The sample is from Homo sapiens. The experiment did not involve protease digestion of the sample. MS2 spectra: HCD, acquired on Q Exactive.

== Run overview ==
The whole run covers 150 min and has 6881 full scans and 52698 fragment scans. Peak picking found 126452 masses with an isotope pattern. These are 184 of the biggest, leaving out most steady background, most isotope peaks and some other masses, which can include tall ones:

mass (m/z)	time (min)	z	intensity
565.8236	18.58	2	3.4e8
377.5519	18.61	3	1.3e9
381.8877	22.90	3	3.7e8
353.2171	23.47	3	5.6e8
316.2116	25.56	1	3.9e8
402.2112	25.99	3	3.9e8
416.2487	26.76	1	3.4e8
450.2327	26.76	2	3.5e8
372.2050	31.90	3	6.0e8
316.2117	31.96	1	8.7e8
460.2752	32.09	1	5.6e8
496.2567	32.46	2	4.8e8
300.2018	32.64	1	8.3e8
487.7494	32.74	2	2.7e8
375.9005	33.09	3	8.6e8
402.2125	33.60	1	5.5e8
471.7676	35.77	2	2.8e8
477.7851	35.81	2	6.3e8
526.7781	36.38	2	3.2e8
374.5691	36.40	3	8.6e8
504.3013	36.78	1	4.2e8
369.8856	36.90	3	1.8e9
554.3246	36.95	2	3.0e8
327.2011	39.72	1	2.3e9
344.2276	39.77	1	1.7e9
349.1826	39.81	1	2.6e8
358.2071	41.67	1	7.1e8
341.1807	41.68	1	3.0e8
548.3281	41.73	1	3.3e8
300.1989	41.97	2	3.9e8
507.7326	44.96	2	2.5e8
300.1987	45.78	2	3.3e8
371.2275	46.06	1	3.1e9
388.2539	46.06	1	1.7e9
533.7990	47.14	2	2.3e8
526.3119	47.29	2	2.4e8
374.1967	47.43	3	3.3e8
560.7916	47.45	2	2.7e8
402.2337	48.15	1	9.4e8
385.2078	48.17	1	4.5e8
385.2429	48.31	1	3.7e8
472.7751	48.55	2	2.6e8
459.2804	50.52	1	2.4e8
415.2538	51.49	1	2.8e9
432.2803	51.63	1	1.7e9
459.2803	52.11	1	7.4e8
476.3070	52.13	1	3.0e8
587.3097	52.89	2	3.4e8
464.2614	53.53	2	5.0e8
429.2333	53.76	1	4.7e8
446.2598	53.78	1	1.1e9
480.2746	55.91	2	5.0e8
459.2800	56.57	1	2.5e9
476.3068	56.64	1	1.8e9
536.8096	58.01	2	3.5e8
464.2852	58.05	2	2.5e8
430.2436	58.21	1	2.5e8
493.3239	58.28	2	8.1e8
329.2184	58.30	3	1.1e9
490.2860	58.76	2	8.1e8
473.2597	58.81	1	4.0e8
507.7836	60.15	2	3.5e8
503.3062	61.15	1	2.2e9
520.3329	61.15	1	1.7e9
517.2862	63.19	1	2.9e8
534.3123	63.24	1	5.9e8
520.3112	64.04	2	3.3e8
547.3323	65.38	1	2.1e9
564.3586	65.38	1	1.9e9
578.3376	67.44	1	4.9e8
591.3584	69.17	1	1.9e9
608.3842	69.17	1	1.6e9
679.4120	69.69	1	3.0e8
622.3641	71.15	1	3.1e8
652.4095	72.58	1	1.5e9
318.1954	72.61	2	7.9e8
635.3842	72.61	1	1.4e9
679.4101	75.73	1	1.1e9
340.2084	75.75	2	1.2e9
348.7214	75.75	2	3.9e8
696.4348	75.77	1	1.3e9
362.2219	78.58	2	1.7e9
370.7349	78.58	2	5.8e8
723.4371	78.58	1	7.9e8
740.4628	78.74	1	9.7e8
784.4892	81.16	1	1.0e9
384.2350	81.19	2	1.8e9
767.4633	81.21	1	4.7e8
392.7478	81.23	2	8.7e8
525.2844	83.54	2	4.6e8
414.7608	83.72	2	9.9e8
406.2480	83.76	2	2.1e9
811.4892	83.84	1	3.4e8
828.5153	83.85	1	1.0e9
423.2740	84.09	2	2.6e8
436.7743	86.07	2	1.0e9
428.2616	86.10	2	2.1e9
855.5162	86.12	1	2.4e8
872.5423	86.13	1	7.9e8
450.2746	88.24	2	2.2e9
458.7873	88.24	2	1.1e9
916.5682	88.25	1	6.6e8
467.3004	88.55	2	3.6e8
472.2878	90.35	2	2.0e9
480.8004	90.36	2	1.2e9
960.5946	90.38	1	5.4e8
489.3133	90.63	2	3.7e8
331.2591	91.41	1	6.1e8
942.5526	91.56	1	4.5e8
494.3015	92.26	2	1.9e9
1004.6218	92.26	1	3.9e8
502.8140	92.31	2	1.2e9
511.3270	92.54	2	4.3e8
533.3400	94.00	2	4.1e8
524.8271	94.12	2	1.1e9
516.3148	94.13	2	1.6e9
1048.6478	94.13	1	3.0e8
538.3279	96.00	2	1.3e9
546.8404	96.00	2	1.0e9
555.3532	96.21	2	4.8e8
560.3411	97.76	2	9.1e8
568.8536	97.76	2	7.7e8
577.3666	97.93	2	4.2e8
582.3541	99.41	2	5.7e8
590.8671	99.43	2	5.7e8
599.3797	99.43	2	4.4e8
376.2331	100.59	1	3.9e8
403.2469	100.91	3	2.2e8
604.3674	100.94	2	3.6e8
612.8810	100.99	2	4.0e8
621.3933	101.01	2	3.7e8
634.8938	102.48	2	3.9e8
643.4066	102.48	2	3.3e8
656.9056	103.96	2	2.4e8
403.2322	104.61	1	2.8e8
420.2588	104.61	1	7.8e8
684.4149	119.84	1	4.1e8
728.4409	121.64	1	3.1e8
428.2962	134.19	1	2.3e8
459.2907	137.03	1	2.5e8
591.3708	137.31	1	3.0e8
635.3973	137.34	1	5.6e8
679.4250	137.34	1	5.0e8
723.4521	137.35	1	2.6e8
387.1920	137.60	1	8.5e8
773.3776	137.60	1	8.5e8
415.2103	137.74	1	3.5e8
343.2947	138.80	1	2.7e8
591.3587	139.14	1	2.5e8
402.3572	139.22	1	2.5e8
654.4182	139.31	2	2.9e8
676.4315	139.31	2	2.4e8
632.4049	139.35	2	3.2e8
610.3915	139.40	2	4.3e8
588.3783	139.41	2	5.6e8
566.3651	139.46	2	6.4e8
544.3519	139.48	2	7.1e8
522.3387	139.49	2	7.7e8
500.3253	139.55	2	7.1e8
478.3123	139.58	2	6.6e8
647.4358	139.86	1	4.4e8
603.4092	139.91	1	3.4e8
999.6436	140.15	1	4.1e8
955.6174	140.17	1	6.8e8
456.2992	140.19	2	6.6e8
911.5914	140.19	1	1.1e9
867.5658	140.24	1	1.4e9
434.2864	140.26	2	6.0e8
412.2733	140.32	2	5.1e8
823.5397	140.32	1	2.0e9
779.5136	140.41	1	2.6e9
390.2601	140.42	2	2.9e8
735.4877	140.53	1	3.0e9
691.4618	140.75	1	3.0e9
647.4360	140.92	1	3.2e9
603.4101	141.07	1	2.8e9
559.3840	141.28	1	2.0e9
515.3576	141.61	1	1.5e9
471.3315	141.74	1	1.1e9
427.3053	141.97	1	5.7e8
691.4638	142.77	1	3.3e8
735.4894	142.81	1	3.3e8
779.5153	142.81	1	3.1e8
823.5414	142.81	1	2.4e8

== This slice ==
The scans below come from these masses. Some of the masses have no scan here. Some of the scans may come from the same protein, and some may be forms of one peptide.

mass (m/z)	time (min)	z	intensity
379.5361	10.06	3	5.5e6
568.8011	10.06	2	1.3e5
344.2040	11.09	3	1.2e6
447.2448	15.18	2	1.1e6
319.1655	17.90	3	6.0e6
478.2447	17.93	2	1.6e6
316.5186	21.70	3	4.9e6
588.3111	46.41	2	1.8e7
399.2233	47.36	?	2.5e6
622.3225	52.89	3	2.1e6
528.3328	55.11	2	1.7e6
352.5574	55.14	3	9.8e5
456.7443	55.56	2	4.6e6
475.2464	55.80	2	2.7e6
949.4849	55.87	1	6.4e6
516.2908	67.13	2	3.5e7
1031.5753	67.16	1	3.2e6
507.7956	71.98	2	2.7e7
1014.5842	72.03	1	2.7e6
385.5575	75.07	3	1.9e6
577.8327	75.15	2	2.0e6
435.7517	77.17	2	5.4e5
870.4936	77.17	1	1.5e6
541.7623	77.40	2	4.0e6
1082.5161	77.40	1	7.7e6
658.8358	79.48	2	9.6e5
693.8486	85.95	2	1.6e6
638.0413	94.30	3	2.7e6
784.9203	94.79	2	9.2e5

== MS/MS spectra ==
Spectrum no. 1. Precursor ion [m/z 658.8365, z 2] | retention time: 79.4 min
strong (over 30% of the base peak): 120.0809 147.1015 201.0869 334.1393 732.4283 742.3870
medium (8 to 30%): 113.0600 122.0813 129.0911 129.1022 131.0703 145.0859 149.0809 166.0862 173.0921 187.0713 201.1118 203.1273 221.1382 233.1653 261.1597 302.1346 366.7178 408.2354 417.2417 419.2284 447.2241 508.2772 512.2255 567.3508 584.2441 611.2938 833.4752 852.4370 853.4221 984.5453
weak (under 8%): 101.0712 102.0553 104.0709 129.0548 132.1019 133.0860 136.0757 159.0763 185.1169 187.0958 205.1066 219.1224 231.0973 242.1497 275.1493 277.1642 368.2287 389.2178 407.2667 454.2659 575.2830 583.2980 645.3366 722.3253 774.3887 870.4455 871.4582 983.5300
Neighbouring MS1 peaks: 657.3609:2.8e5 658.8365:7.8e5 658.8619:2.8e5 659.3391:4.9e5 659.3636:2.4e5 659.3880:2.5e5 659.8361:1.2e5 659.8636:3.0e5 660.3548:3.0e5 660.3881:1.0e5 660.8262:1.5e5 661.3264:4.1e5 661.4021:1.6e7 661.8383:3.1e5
Best match: GEFLQPGGYHVL
Conf.: 99%
Source protein: Squalene monooxygenase (SQLE, Q14534)
Peak assignments: y7 = 742.3870, b3 = 334.1393, Imm-F = 120.0809, internal PGGYHV = 611.2938, y8-17 = 853.4221, internal PGGYH = 512.2255, b2 = 187.0713, b4 = 447.2241, a4 = 419.2284, y3 = 368.2287, y1 = 132.1019, internal FLQ = 389.2178, Imm-Y = 136.0757, y6 = 645.3366, y8 = 870.4455, Imm-E = 102.0553, a2 = 159.0763, b5 = 575.2830, Imm-Q = 101.0712, y9 = 983.5300

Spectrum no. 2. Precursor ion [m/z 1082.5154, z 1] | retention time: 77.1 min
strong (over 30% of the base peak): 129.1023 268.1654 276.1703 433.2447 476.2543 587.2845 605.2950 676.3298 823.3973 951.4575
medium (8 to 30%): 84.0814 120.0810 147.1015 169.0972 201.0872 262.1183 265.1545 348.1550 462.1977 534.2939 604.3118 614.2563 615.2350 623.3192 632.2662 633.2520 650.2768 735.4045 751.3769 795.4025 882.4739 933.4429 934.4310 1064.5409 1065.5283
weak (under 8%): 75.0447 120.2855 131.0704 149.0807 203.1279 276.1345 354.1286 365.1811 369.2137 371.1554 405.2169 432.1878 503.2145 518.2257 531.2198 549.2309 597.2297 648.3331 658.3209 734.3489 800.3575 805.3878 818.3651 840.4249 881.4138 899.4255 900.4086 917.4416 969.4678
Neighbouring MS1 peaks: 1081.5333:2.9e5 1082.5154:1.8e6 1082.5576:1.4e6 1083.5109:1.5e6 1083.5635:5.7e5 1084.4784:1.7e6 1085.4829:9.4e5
Best match: AEFNSTPAVF
Conf.: 99%
Source protein: Nardilysin (NRDC, O43847)
Peak assignments: y4 = 433.2447, internal PAV = 268.1654, b3 = 348.1550, b2 = 201.0872, Imm-F = 120.0810, b6-18 = 632.2662, y2 = 265.1545, b4 = 462.1977, b6 = 650.2768, y5 = 534.2939, b6-17 = 633.2520, b9 = 917.4416, b9-18 = 899.4255, internal TPAV = 369.2137, b5-18 = 531.2198, b9-17 = 900.4086, b8 = 818.3651, b8-18 = 800.3575, b5 = 549.2309
Probably mixed in: AEFKEAFQL, charge 1, m/z 1082.55; its peaks: b5 = 605.2950, b6 = 676.3298, y6 = 735.4045, b7 = 823.3973, y7 = 882.4739, b8 = 951.4575

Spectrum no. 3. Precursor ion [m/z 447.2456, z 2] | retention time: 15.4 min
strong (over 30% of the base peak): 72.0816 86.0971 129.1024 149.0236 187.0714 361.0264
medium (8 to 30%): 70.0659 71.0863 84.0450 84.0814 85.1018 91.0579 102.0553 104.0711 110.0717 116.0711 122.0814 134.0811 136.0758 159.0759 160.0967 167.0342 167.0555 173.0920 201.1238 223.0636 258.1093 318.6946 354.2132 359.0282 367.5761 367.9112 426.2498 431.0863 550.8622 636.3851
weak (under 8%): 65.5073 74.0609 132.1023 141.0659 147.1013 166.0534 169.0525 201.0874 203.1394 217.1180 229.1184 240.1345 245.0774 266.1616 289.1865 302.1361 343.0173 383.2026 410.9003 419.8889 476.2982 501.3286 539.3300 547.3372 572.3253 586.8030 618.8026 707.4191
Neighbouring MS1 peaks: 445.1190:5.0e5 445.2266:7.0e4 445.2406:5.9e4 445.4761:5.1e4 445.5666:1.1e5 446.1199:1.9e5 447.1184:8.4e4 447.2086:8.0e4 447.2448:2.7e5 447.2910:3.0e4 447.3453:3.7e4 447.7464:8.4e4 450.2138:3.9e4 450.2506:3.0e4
Best match: GEAPLHKAA
Conf.: 60%
Next best: DAAPLPRPG (confidence 40%)
Another sequence also explains some of the peaks.
Source protein: Ankyrin repeat domain-containing protein 37 (ANKRD37, Q7Z713), if the peptide is right
Peak assignments (top candidate): b2 = 187.0714, Imm-L/I = 86.0971, y6^2+ = 318.6946, y6 = 636.3851, Imm-P = 70.0659, Imm-K-17 = 84.0814, Imm-H = 110.0717, a2 = 159.0759, y7^2+ = 354.2132, Imm-E-18 = 84.0450, Imm-E = 102.0553, y4 = 426.2498, b3 = 258.1093, y7 = 707.4191, internal PLHKA = 547.3372, internal PLHK = 476.2982, y3 = 289.1865, y5 = 539.3300

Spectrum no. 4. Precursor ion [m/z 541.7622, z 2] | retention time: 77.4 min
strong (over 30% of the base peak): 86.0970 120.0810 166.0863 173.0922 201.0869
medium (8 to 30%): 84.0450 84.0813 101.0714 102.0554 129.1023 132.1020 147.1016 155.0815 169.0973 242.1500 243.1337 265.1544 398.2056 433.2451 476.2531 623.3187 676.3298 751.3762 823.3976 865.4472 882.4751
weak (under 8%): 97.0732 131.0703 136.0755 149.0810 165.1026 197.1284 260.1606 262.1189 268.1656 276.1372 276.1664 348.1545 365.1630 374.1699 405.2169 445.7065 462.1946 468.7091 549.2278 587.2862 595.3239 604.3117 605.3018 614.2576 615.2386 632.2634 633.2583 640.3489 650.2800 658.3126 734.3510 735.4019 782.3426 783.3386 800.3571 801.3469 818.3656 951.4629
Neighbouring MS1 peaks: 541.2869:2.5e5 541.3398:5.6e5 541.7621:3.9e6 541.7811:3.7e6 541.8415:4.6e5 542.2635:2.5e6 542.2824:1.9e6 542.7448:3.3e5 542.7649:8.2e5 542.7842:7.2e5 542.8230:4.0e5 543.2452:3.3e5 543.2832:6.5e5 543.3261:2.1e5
The same neutral mass as scan 2, at another charge and at about the same time. Shared peaks include that scan's b2, b3, b4, b5, b6, b8, y2 and y4.
Best match: AEFNSTPAVF
Conf.: 99%
Source protein: Nardilysin (NRDC, O43847)
Peak assignments: Imm-F = 120.0810, y1 = 166.0863, a2 = 173.0922, b2 = 201.0869, Imm-E-18 = 84.0450, y2 = 265.1544, Imm-E = 102.0554, internal PA = 169.0973, y4 = 433.2451, internal PAV = 268.1656, b6-18 = 632.2634, b3 = 348.1545, b8 = 818.3656, b8-18 = 800.3571, b6 = 650.2800, b8-17 = 801.3469, internal FN = 262.1189, b6-17 = 633.2583, b4 = 462.1946, b5 = 549.2278
Probably mixed in: AEFKEAFQL, charge 2, m/z 541.78; its peaks: y1 = 132.1020, y2 = 260.1606, b4 = 476.2531, b6 = 676.3298, y6 = 735.4019, b7 = 823.3976, y7 = 882.4751, b8 = 951.4629

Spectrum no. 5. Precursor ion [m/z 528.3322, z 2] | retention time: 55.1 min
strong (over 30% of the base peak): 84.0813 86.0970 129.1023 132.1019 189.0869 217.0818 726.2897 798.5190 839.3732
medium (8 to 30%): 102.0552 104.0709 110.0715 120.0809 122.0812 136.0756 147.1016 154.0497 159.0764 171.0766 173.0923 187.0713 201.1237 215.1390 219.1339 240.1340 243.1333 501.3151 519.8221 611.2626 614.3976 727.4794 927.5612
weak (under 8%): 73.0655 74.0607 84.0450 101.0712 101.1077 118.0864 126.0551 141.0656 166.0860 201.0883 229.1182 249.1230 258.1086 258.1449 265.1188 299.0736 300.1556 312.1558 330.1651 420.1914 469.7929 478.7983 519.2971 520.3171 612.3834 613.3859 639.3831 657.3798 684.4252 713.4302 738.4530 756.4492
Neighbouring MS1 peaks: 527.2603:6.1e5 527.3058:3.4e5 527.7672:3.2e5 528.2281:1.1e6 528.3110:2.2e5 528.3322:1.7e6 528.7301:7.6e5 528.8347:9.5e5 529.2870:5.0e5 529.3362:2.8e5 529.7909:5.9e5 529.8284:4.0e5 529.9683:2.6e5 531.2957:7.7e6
Best match: KEALLGRVAV
Conf.: 90%
Next best: KEAIIRINV (confidence 10%)
Another sequence also explains some of the peaks.
Source protein: Rho GDP-dissociation inhibitor 1 (ARHGDIA, P52565)
Peak assignments (top candidate): Imm-L/I = 86.0970, Imm-K-17 = 84.0813, y8 = 798.5190, y9 = 927.5612, y6 = 614.3976, b2-18 = 240.1340, y5 = 501.3151, precursor-17^2+ = 519.8221, y7 = 727.4794, Imm-E = 102.0552, Imm-E-18 = 84.0450, a1 = 101.1077, b2 = 258.1449, b9^2+ = 469.7929, y1 = 118.0864, b3-17 = 312.1558

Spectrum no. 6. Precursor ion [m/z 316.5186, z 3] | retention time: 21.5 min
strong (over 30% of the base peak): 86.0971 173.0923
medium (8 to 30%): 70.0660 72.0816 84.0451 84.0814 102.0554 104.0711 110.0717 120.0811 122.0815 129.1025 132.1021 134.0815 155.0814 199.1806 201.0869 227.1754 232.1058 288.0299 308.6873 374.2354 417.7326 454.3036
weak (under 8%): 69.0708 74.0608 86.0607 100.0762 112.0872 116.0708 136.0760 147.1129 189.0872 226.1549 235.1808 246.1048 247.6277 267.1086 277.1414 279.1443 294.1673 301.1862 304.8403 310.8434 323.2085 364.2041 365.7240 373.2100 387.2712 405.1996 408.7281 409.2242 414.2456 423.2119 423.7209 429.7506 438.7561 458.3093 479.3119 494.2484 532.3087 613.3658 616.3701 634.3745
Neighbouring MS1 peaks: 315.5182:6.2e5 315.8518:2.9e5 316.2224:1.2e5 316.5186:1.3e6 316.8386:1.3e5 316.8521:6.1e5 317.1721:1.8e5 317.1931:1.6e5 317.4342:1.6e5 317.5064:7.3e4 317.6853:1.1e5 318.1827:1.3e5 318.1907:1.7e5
Best match: AEHRPPKI
Conf.: 98%
Source protein: Splicing factor 3B subunit 1 (SF3B1, O75533)
Peak assignments: Imm-L/I = 86.0971, a2 = 173.0923, y6^2+ = 374.2354, Imm-H = 110.0717, Imm-P = 70.0660, Imm-K-17 = 84.0814, y1 = 132.1021, Imm-E = 102.0554, b2 = 201.0869, y4 = 454.3036, Imm-E-18 = 84.0451, y7-18^2+ = 429.7506, internal HR = 294.1673, y7^2+ = 438.7561, Imm-R-17 = 112.0872, internal RPPK = 479.3119, internal EHR = 423.2119, b7^2+ = 408.7281, internal PPK = 323.2085, b4^2+ = 247.6277, y6-17^2+ = 365.7240, precursor-17^3+ = 310.8434, internal EH = 267.1086, b4 = 494.2484, internal EHR-18 = 405.1996, internal PK = 226.1549

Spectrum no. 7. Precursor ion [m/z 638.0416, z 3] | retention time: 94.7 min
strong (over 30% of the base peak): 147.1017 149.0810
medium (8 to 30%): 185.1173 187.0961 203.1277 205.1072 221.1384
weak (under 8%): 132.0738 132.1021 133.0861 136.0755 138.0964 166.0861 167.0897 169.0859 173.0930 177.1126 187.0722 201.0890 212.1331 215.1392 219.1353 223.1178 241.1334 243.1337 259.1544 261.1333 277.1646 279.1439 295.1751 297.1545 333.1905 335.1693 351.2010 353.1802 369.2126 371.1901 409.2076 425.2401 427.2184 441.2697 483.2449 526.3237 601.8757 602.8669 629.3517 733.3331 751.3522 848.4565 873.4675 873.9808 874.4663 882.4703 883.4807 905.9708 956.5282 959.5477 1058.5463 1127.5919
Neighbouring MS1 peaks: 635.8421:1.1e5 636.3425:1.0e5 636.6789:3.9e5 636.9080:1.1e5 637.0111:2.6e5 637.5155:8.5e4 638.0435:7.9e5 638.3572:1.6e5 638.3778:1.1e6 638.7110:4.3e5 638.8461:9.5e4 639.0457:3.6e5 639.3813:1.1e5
Best match: none found

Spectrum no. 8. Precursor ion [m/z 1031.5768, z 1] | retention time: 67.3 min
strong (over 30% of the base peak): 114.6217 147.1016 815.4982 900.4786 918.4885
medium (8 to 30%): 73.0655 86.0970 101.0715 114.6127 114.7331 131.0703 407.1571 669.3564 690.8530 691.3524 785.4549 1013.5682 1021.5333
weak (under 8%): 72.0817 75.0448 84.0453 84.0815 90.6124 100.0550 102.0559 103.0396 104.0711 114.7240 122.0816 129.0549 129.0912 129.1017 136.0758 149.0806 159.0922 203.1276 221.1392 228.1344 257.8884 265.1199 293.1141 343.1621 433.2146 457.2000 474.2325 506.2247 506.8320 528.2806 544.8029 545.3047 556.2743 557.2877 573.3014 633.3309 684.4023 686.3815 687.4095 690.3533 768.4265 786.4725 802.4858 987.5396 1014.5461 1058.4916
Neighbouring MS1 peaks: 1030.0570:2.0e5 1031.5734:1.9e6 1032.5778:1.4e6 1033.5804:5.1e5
Best match: SETRVLVDI
Conf.: 99%
Source protein: Squalene monooxygenase (SQLE, Q14534)
Peak assignments: b8 = 900.4786, y7 = 815.4982, precursor-18 = 1013.5682, b6-17 = 669.3564, b7 = 785.4549, Imm-L/I = 86.0970, b4 = 474.2325, b5-17 = 556.2743, b7-17 = 768.4265, a5 = 545.3047, b4-17 = 457.2000, b6 = 686.3815, precursor-17 = 1014.5461, Imm-E-18 = 84.0453, b5 = 573.3014, Imm-V = 72.0817, Imm-E = 102.0559

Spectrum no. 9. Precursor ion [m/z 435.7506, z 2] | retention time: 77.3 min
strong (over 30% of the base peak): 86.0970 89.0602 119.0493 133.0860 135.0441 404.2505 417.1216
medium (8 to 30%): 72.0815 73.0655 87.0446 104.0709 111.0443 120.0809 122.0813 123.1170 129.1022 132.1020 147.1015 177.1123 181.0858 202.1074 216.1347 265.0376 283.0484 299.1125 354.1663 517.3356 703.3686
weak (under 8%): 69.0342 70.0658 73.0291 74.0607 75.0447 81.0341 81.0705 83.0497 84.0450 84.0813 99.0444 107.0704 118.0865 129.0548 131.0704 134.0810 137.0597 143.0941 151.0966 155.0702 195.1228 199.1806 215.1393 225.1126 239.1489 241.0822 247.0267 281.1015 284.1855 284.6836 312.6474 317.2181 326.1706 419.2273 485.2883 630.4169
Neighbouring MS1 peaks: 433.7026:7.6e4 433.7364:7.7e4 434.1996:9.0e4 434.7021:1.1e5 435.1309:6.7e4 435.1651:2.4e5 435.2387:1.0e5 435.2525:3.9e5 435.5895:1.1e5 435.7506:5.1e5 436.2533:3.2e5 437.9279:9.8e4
Best match: [Gln->pyro-Glu]-QELLSKGL
Conf.: 90%
Next best: [Gln->pyro-Glu]-QEIISKGL (confidence 10%)
The I/L forms fit the peaks equally well.
Source protein: Small ribosomal subunit protein eS25 (RPS25, P62851) (or a close relative)
Peak assignments (top candidate): Imm-L/I = 86.0970, y4 = 404.2505, y5 = 517.3356, b3 = 354.1663, y1 = 132.1020, y3 = 317.2181, Imm-K-17 = 84.0813, a1 = 84.0450, b2 = 241.0822, a3 = 326.1706, y6 = 630.4169

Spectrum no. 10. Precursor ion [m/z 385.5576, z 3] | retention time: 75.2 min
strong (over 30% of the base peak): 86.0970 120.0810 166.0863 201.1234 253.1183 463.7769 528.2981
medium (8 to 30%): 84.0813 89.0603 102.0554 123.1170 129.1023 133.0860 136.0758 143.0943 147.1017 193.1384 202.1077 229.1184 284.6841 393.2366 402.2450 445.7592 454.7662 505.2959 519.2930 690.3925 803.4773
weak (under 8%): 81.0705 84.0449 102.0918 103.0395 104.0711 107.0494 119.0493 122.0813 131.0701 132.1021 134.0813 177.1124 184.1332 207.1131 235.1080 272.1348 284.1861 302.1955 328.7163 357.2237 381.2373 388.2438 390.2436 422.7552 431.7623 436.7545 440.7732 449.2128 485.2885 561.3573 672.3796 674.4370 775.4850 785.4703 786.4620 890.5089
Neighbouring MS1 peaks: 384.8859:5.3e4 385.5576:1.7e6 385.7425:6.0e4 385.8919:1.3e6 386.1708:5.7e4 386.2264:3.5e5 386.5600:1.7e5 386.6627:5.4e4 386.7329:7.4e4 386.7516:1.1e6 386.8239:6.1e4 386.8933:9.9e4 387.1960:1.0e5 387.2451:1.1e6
Best match: VEYRIKISF
Conf.: 99%
Source protein: Rho GDP-dissociation inhibitor 1 (ARHGDIA, P52565)
Peak assignments: y8^2+ = 528.2981, Imm-L/I = 86.0970, y7^2+ = 463.7769, y2 = 253.1183, Imm-F = 120.0810, y1 = 166.0863, a2 = 201.1234, y8-18^2+ = 519.2930, Imm-Y = 136.0758, Imm-E = 102.0554, b2 = 229.1184, Imm-K-17 = 84.0813, Imm-E-18 = 84.0449, y2-18 = 235.1080, internal EYR = 449.2128

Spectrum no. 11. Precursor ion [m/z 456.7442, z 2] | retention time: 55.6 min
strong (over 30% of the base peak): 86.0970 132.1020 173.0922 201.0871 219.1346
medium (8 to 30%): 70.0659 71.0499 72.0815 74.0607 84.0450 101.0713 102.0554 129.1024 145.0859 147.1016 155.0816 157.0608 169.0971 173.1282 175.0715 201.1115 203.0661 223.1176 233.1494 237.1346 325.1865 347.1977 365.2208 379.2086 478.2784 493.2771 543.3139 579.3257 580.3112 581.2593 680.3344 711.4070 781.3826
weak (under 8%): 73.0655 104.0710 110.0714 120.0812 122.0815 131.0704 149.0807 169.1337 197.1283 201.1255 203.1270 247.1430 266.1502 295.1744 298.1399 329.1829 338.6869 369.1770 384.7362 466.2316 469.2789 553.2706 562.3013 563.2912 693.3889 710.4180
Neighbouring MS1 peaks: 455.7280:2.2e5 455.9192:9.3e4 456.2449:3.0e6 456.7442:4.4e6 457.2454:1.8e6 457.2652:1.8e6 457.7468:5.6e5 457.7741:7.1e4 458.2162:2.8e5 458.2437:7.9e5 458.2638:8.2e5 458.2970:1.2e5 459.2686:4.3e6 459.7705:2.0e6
Best match: SDLQHVTL
Conf.: 98%
Source protein: Proline-rich protein 11 (PRR11, Q96HE9)
Peak assignments: Imm-L/I = 86.0970, y1 = 132.1020, b2 = 203.0661, Imm-V = 72.0815, a2 = 175.0715, y2 = 233.1494, y5-17 = 580.3112, Imm-T = 74.0607, Imm-Q = 101.0713, Imm-Q-17 = 84.0450, internal LQH = 379.2086, b6 = 680.3344, internal LQHV = 478.2784, y6-17^2+ = 347.1977, y5-18 = 579.3257, b7 = 781.3826, y6 = 710.4180, y4 = 469.2789, Imm-H = 110.0714, b3-18 = 298.1399, y6-17 = 693.3889

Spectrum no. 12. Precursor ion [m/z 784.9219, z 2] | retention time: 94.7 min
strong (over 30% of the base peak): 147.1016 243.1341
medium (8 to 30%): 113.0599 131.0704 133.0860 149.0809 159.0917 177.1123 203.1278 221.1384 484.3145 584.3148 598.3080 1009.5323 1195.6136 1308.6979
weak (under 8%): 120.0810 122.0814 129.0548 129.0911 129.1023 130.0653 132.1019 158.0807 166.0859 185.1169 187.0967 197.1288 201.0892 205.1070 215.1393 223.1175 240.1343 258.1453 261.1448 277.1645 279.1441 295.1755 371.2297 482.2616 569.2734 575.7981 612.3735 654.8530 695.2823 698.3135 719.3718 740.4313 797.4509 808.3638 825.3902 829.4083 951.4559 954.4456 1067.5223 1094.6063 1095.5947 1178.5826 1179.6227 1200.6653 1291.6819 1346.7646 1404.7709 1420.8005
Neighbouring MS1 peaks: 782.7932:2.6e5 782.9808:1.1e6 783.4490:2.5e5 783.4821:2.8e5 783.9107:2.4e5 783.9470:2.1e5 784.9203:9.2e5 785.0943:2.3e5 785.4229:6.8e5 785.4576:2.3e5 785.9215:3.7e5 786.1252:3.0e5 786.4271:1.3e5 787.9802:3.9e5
Best match: KEIIQQGPDWLEL
Conf.: 99%
Source protein: Kinesin-like protein KIF2C (KIF2C, Q99661)
Peak assignments: y2-18 = 243.1341, b10 = 1195.6136, b11 = 1308.6979, b9 = 1009.5323, Imm-W = 159.0917, b4 = 484.3145, b10^2+ = 598.3080, b6 = 740.4313, b3 = 371.2297, y1 = 132.1019, b5 = 612.3735, y2 = 261.1448, b11-17 = 1291.6819, b7 = 797.4509, y7 = 829.4083, y9-18 = 1067.5223, b11^2+ = 654.8530, b10-17 = 1178.5826, b2 = 258.1453, b2-18 = 240.1343, b12^2+ = 719.3718

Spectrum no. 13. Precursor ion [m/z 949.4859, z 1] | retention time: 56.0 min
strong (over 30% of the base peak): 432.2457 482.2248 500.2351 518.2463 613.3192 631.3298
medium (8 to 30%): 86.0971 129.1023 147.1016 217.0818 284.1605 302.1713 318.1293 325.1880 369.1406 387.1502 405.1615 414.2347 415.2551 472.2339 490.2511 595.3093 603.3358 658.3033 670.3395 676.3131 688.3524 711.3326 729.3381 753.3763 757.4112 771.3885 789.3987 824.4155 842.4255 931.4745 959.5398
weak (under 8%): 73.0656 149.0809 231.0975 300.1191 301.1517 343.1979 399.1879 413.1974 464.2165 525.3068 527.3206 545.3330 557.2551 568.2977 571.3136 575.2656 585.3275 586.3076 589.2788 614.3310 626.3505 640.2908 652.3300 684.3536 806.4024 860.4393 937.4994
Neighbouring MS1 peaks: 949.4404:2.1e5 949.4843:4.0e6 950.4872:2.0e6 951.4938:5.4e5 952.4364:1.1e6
Best match: SETSLIGTAA
Conf.: 99%
Source protein: Squalene monooxygenase (SQLE, Q14534)
Peak assignments: b5-18 = 500.2351, b5 = 518.2463, b6-18 = 613.3192, y5 = 432.2457, b6 = 631.3298, b9-18 = 842.4255, b8-18 = 771.3885, a5 = 490.2511, y5-18 = 414.2347, precursor-18 = 931.4745, b3 = 318.1293, b7-18 = 670.3395, Imm-L/I = 86.0971, b4 = 405.1615, a6 = 603.3358, internal TSLI = 415.2551, internal TSL = 302.1713, b8 = 789.3987, internal TSL-18 = 284.1605, b7 = 688.3524, b2 = 217.0818, y4-18 = 301.1517, internal IGTA = 343.1979, y6 = 545.3330, internal ET = 231.0975, b9 = 860.4393, y6-18 = 527.3206

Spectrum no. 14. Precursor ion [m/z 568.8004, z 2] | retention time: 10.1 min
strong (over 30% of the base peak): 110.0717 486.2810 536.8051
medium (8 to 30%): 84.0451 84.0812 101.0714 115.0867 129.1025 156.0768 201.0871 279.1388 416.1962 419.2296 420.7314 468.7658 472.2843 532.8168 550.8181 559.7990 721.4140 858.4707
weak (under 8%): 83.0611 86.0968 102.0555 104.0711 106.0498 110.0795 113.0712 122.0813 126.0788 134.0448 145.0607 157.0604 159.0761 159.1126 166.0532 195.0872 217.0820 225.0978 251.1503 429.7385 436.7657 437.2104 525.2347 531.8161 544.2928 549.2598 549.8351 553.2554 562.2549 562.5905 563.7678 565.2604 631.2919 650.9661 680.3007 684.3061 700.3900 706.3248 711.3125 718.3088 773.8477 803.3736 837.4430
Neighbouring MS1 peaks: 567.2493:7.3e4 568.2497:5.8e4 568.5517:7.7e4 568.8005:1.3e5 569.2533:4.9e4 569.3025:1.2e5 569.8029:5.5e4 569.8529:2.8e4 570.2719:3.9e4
Best match: AEVHRKHIM[Oxidation]
Conf.: 90%
Source protein: Large ribosomal subunit protein uL18 (RPL5, P46777)
Peak assignments: Imm-H = 110.0717, precursor-64^2+ = 536.8051, b8^2+ = 486.2810, y7^2+ = 468.7658, precursor-18^2+ = 559.7990, y6^2+ = 419.2296, b6 = 721.4140, Imm-E-18 = 84.0451, y2 = 279.1388, b7-18^2+ = 420.7314, b2 = 201.0871, b7 = 858.4707, Imm-K-17 = 84.0812, y3 = 416.1962, y1 = 166.0532, y7-64^2+ = 436.7657, b7^2+ = 429.7385, Imm-E = 102.0555, y6 = 837.4430, y5 = 700.3900, b4 = 437.2104, Imm-L/I = 86.0968, internal HI = 251.1503, y4 = 544.2928

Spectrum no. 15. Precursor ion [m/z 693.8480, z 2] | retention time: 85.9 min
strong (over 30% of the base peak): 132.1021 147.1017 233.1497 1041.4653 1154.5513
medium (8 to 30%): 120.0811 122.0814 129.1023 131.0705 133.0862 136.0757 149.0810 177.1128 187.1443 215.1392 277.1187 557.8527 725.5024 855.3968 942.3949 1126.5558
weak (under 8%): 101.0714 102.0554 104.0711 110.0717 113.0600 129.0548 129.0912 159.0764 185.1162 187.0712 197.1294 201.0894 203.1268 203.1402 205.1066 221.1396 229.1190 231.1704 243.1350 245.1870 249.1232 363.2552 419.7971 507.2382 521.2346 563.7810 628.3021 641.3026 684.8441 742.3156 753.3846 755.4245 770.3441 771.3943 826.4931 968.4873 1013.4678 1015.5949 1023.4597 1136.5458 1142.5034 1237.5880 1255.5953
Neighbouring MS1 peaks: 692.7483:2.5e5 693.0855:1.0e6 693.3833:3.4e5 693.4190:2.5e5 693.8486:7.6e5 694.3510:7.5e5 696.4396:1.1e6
Best match: GELGFHEGDVITL
Conf.: 99%
Source protein: Endophilin-A2 (SH3GL1, Q99961)
Peak assignments: y2 = 233.1497, b10 = 1041.4653, b11 = 1154.5513, y1 = 132.1021, y2-18 = 215.1392, b9 = 942.3949, Imm-F = 120.0811, a11 = 1126.5558, a10 = 1013.4678, b2 = 187.0712, b12^2+ = 628.3021, b7 = 770.3441, a2 = 159.0764, b6 = 641.3026, internal EL = 243.1350, b12-18 = 1237.5880, b11-18 = 1136.5458, Imm-H = 110.0717, Imm-E = 102.0554, precursor-18^2+ = 684.8441, b10^2+ = 521.2346, b12 = 1255.5953, b10-18 = 1023.4597

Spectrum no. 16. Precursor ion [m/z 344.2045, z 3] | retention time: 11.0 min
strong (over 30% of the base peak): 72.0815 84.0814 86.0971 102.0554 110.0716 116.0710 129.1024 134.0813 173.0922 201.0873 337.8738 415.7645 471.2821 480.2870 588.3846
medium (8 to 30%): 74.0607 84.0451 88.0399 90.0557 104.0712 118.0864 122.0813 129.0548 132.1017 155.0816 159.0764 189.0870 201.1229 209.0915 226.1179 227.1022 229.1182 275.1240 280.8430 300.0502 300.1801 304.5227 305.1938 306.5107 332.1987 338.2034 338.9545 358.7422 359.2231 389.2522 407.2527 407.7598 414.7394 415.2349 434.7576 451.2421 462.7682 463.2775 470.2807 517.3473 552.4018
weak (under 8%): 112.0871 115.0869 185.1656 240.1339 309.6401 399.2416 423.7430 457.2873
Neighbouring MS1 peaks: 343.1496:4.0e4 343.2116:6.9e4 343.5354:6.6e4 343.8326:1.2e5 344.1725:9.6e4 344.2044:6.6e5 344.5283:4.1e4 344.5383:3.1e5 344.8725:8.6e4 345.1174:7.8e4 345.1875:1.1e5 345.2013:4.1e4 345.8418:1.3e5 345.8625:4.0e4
Best match: AENKAKTRL
Conf.: 99%
Source protein: Unconventional myosin-IXa (MYO9A, B2RTY4)
Peak assignments: a2 = 173.0922, Imm-L/I = 86.0971, y7^2+ = 415.7645, Imm-K-17 = 84.0814, y8-18^2+ = 471.2821, y8^2+ = 480.2870, y5 = 588.3846, Imm-E = 102.0554, b2 = 201.0873, Imm-E-18 = 84.0451, y3 = 389.2522, precursor-18^3+ = 338.2034, y7-17^2+ = 407.2527, y4 = 517.3473, Imm-T = 74.0607, y1 = 132.1017, y6^2+ = 358.7422, internal AKTR = 457.2873, Imm-R-17 = 112.0871

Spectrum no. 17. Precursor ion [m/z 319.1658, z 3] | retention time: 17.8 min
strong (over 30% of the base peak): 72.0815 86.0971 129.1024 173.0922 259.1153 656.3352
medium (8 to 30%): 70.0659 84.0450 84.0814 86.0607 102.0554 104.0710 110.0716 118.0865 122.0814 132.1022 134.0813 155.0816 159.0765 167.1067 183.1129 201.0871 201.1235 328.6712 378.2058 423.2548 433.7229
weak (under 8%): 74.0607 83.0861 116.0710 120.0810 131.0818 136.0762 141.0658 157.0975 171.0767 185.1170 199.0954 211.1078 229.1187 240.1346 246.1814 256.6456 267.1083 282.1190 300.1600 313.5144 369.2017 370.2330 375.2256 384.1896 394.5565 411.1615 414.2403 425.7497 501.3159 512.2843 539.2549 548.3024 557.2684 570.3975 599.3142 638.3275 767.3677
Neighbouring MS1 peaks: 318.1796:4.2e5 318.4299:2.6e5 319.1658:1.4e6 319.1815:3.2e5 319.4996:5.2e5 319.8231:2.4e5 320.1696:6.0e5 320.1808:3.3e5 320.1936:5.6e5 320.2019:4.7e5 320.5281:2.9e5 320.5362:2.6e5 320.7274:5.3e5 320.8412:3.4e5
Best match: AEVGSHEKV
Conf.: 99%
Source protein: Membrane-associated tyrosine- and threonine-specific cdc2-inhibitory kinase (PKMYT1, Q99640)
Peak assignments: Imm-V = 72.0815, a2 = 173.0922, y6 = 656.3352, Imm-K-17 = 84.0814, Imm-E = 102.0554, y7^2+ = 378.2058, b2 = 201.0871, y6^2+ = 328.6712, y8-18^2+ = 433.7229, Imm-H = 110.0716, y1 = 118.0865, Imm-E-18 = 84.0450, internal GSHE = 411.1615, y2 = 246.1814, b3 = 300.1600, y7-18^2+ = 369.2017, y4^2+ = 256.6456, y3 = 375.2256, internal GSH = 282.1190, y6-18 = 638.3275, y5 = 599.3142, y4 = 512.2843

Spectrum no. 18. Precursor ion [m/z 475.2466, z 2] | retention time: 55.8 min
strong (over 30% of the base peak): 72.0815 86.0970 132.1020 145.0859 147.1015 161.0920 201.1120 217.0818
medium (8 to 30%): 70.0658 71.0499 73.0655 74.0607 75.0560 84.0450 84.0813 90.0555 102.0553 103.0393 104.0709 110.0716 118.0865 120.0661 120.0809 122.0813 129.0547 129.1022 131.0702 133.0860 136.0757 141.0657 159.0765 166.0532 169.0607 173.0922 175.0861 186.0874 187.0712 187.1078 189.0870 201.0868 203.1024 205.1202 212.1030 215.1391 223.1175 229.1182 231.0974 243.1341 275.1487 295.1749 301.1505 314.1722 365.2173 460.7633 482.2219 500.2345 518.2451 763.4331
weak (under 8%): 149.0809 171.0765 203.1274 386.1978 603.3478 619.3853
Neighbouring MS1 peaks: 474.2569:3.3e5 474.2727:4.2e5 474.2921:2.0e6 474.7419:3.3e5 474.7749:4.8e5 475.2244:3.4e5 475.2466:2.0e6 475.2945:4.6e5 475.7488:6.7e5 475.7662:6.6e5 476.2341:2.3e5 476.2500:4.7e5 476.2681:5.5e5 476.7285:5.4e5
Best match: SETSLIGTAA
Conf.: 90%
Source protein: Squalene monooxygenase (SQLE, Q14534)
Peak assignments: Imm-L/I = 86.0970, y2 = 161.0920, b2 = 217.0818, a2 = 189.0870, Imm-T = 74.0607, y1 = 90.0555, b5-18 = 500.2345, Imm-E = 102.0553, y4-18 = 301.1505, Imm-E-18 = 84.0450, b5 = 518.2451

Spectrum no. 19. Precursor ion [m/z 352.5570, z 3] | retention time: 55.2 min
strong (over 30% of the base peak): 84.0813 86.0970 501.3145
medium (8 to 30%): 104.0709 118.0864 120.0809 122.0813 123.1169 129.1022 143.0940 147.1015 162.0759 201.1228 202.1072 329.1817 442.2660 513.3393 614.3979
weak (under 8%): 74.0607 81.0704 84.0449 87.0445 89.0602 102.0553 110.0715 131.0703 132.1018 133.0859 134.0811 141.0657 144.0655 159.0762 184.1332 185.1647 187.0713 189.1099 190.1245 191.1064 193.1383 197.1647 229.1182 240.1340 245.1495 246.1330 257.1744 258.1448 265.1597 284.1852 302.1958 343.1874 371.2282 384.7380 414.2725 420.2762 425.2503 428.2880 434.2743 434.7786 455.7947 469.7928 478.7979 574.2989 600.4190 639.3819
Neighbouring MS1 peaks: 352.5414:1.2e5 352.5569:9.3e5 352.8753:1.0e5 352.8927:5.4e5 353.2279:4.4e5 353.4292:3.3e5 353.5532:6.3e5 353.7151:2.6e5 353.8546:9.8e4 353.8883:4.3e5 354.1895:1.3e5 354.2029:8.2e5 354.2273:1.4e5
The same neutral mass as scan 5, in a different charge state and at about the same time. Recurring here: scan 5's b2, b9^2+, y1, y5 and y6.
Best match: KEALLGRVAV
Conf.: 99%
Source protein: Rho GDP-dissociation inhibitor 1 (ARHGDIA, P52565)
Peak assignments: Imm-L/I = 86.0970, y5 = 501.3145, Imm-K-17 = 84.0813, b4 = 442.2660, y1 = 118.0864, y6 = 614.3979, b3 = 329.1817, b9^2+ = 469.7928, b2 = 258.1448, b7^2+ = 384.7380, b2-18 = 240.1340, Imm-E = 102.0553, Imm-E-18 = 84.0449, a4 = 414.2725, b8^2+ = 434.2743

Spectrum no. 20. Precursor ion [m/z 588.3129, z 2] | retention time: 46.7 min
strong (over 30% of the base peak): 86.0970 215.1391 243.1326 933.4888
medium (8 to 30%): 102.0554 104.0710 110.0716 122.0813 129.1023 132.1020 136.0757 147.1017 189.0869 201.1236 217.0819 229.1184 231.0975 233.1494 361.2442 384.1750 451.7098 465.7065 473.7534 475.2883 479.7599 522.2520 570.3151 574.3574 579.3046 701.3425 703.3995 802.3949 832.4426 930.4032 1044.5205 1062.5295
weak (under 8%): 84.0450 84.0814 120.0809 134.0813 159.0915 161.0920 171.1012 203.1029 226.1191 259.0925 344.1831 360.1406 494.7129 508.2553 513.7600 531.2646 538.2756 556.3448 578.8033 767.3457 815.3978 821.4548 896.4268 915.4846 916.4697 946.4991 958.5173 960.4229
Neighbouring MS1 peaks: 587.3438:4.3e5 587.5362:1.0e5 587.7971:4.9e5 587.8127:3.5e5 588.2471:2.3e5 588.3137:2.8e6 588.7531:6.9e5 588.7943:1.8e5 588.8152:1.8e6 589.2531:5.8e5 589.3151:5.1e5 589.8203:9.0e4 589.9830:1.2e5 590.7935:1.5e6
Best match: IETEEVNKTL
Conf.: 99%
Source protein: Rho GTPase-activating protein 4 (ARHGAP4, P98171)
Peak assignments: Imm-L/I = 86.0970, a2 = 215.1391, b2 = 243.1326, y8 = 933.4888, y1 = 132.1020, y2 = 233.1494, internal EV-28 = 201.1236, precursor-18^2+ = 579.3046, internal ET = 231.0975, y4 = 475.2883, y6 = 703.3995, internal EV = 229.1184, Imm-E = 102.0554, b9 = 1044.5205, y9 = 1062.5295, b6 = 701.3425, y5 = 574.3574, y3 = 361.2442, y7 = 832.4426, Imm-K-17 = 84.0814, internal ETE = 360.1406, b3 = 344.1831, b9-18^2+ = 513.7600, internal ET-28 = 203.1029, Imm-E-18 = 84.0450, y8-18 = 915.4846, y5-18 = 556.3448, y8-17 = 916.4697, internal EE = 259.0925

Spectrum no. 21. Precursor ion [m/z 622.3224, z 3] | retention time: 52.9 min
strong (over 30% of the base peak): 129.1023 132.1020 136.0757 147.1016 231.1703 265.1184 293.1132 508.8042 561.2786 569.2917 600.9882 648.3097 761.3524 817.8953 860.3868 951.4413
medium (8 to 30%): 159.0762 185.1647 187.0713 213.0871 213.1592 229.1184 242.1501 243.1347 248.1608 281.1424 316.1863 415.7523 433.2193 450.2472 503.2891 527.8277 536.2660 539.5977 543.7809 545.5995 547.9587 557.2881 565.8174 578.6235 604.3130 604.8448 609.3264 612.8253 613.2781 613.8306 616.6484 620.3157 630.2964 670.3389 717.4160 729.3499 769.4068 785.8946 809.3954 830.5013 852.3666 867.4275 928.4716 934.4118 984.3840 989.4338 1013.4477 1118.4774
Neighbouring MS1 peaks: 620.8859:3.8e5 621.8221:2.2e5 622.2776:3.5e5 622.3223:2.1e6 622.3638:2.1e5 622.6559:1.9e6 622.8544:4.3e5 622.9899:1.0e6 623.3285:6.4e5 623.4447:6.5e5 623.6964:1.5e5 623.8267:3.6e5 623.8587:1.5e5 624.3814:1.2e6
Best match: REFQSPDEEM[Oxidation]KKIVL
Conf.: 99%
Source protein: Splicing factor 3B subunit 1 (SF3B1, O75533)
Peak assignments: precursor-64^3+ = 600.9882, b5 = 648.3097, b7 = 860.3868, y2 = 231.1703, b4 = 561.2786, b13^2+ = 817.8953, y1 = 132.1020, b12^2+ = 761.3524, b8 = 989.4338, y8^2+ = 503.2891, b9 = 1118.4774, b5-18 = 630.2964, a5 = 620.3157, precursor-17^3+ = 616.6484, b14^2+ = 867.4275, b4^2+ = 281.1424, y2-18 = 213.1592, b3 = 433.2193, y10^2+ = 609.3264

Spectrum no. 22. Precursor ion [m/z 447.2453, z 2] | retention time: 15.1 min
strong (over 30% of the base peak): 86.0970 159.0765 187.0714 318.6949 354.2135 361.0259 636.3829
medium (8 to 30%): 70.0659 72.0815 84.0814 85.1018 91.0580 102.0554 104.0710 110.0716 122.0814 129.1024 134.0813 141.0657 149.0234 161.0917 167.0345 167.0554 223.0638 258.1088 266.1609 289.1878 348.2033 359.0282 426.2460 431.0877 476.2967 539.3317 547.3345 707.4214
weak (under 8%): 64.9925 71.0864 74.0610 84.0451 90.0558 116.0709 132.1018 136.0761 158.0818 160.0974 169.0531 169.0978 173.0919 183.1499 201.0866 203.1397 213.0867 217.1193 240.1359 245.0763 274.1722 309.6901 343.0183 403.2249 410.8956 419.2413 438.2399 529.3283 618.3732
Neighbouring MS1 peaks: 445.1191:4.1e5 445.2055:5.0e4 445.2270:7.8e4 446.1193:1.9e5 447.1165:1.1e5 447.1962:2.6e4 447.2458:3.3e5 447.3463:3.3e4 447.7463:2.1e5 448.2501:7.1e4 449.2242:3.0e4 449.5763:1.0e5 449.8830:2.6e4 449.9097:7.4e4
Best match: GEAPLHKAA
Conf.: 95%
Next best: DAAPLPRPG (confidence 5%)
Another sequence also explains some of the peaks.
Source protein: Ankyrin repeat domain-containing protein 37 (ANKRD37, Q7Z713)
Peak assignments (top candidate): b2 = 187.0714, y6^2+ = 318.6949, y7^2+ = 354.2135, y6 = 636.3829, a2 = 159.0765, Imm-L/I = 86.0970, Imm-P = 70.0659, Imm-H = 110.0716, Imm-K-17 = 84.0814, y4 = 426.2460, b3 = 258.1088, y7 = 707.4214, internal PLHKA = 547.3345, y3 = 289.1878, internal PLHK = 476.2967, internal HK = 266.1609, Imm-E = 102.0554, y5 = 539.3317, y2 = 161.0917, internal PLH = 348.2033, Imm-E-18 = 84.0451, internal EA = 201.0866, internal EA-28 = 173.0919, internal APLH = 419.2413, y1 = 90.0558, internal AP = 169.0978, precursor-18^2+ = 438.2399

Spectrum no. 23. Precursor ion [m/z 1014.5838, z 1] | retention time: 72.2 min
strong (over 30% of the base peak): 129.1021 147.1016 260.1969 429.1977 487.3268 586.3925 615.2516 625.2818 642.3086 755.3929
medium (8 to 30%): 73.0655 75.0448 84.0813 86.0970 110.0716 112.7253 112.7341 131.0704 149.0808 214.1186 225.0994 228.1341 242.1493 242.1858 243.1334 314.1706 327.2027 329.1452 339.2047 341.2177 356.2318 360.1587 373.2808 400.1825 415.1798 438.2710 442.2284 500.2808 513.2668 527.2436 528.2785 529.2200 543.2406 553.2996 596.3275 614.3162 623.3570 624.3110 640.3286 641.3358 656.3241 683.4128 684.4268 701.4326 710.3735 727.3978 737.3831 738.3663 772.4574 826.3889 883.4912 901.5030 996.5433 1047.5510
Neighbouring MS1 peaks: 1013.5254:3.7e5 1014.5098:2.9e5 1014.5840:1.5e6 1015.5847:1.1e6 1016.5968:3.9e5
Best match: LEADVNIKL
Conf.: 99%
Source protein: Signal recognition particle subunit SRP54 (SRP54, P61011)
Peak assignments: b7 = 755.3929, b6 = 642.3086, y4 = 487.3268, y5 = 586.3925, b4 = 429.1977, b6-17 = 625.2818, y2 = 260.1969, b7-17 = 738.3663, y7 = 772.4574, a7 = 727.3978, Imm-L/I = 86.0970, b2 = 243.1334, internal NI = 228.1341, internal ADVN = 400.1825, internal DVN = 329.1452, y6-18 = 683.4128, b8 = 883.4912, internal VN = 214.1186, y8 = 901.5030, y2-18 = 242.1858, internal DVNI = 442.2284, internal VNI = 327.2027, y3 = 373.2808, internal EADV = 415.1798, b3 = 314.1706, b7-18 = 737.3831, Imm-K-17 = 84.0813, internal NIK = 356.2318, a6 = 614.3162

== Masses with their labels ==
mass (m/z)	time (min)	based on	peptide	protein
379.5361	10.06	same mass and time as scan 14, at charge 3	AEVHRKHIM[Oxidation]	RPL5
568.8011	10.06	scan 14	AEVHRKHIM[Oxidation]	RPL5
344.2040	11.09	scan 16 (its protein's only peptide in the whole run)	AENKAKTRL	MYO9A (rests on one peptide)
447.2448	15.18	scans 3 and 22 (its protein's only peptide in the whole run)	GEAPLHKAA	ANKRD37 (rests on one peptide)
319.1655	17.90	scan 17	AEVGSHEKV	PKMYT1
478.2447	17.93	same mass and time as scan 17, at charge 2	AEVGSHEKV	PKMYT1
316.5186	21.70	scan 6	AEHRPPKI	SF3B1
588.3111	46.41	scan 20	IETEEVNKTL	ARHGAP4
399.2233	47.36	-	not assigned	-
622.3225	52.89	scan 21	REFQSPDEEM[Oxidation]KKIVL	SF3B1
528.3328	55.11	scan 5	KEALLGRVAV	ARHGDIA
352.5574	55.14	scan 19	KEALLGRVAV	ARHGDIA
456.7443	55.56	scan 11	SDLQHVTL	PRR11
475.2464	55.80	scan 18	SETSLIGTAA	SQLE
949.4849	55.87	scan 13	SETSLIGTAA	SQLE
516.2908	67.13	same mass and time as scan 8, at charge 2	SETRVLVDI	SQLE
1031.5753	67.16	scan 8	SETRVLVDI	SQLE
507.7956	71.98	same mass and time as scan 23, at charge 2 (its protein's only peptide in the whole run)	LEADVNIKL	SRP54 (rests on one peptide)
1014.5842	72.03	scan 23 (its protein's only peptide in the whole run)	LEADVNIKL	SRP54 (rests on one peptide)
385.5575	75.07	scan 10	VEYRIKISF	ARHGDIA
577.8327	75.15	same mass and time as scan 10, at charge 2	VEYRIKISF	ARHGDIA
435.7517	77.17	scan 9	[Gln->pyro-Glu]-QELLSKGL	RPS25 (or a close relative)
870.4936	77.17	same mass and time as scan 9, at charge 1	[Gln->pyro-Glu]-QELLSKGL	RPS25 (or a close relative)
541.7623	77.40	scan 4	AEFNSTPAVF	NRDC
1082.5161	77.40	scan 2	AEFNSTPAVF	NRDC
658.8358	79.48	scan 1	GEFLQPGGYHVL	SQLE
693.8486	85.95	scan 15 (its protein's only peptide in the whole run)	GELGFHEGDVITL	SH3GL1 (rests on one peptide)
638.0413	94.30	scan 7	not assigned	-
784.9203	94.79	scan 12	KEIIQQGPDWLEL	KIF2C

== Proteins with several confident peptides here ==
- Scans 1, 8, 13 and 18: 3 peptides of Squalene monooxygenase (SQLE, Q14534). These scans cover residues 105-114, 164-175 and 340-348 of its 574 residues.
- Scans 5, 10 and 19: 2 peptides of Rho GDP-dissociation inhibitor 1 (ARHGDIA, P52565). These scans cover residues 52-61 and 108-116 of its 204 residues.
- Scans 6 and 21: 2 peptides of Splicing factor 3B subunit 1 (SF3B1, O75533). These scans cover residues 105-112 and 775-789 of its 1304 residues.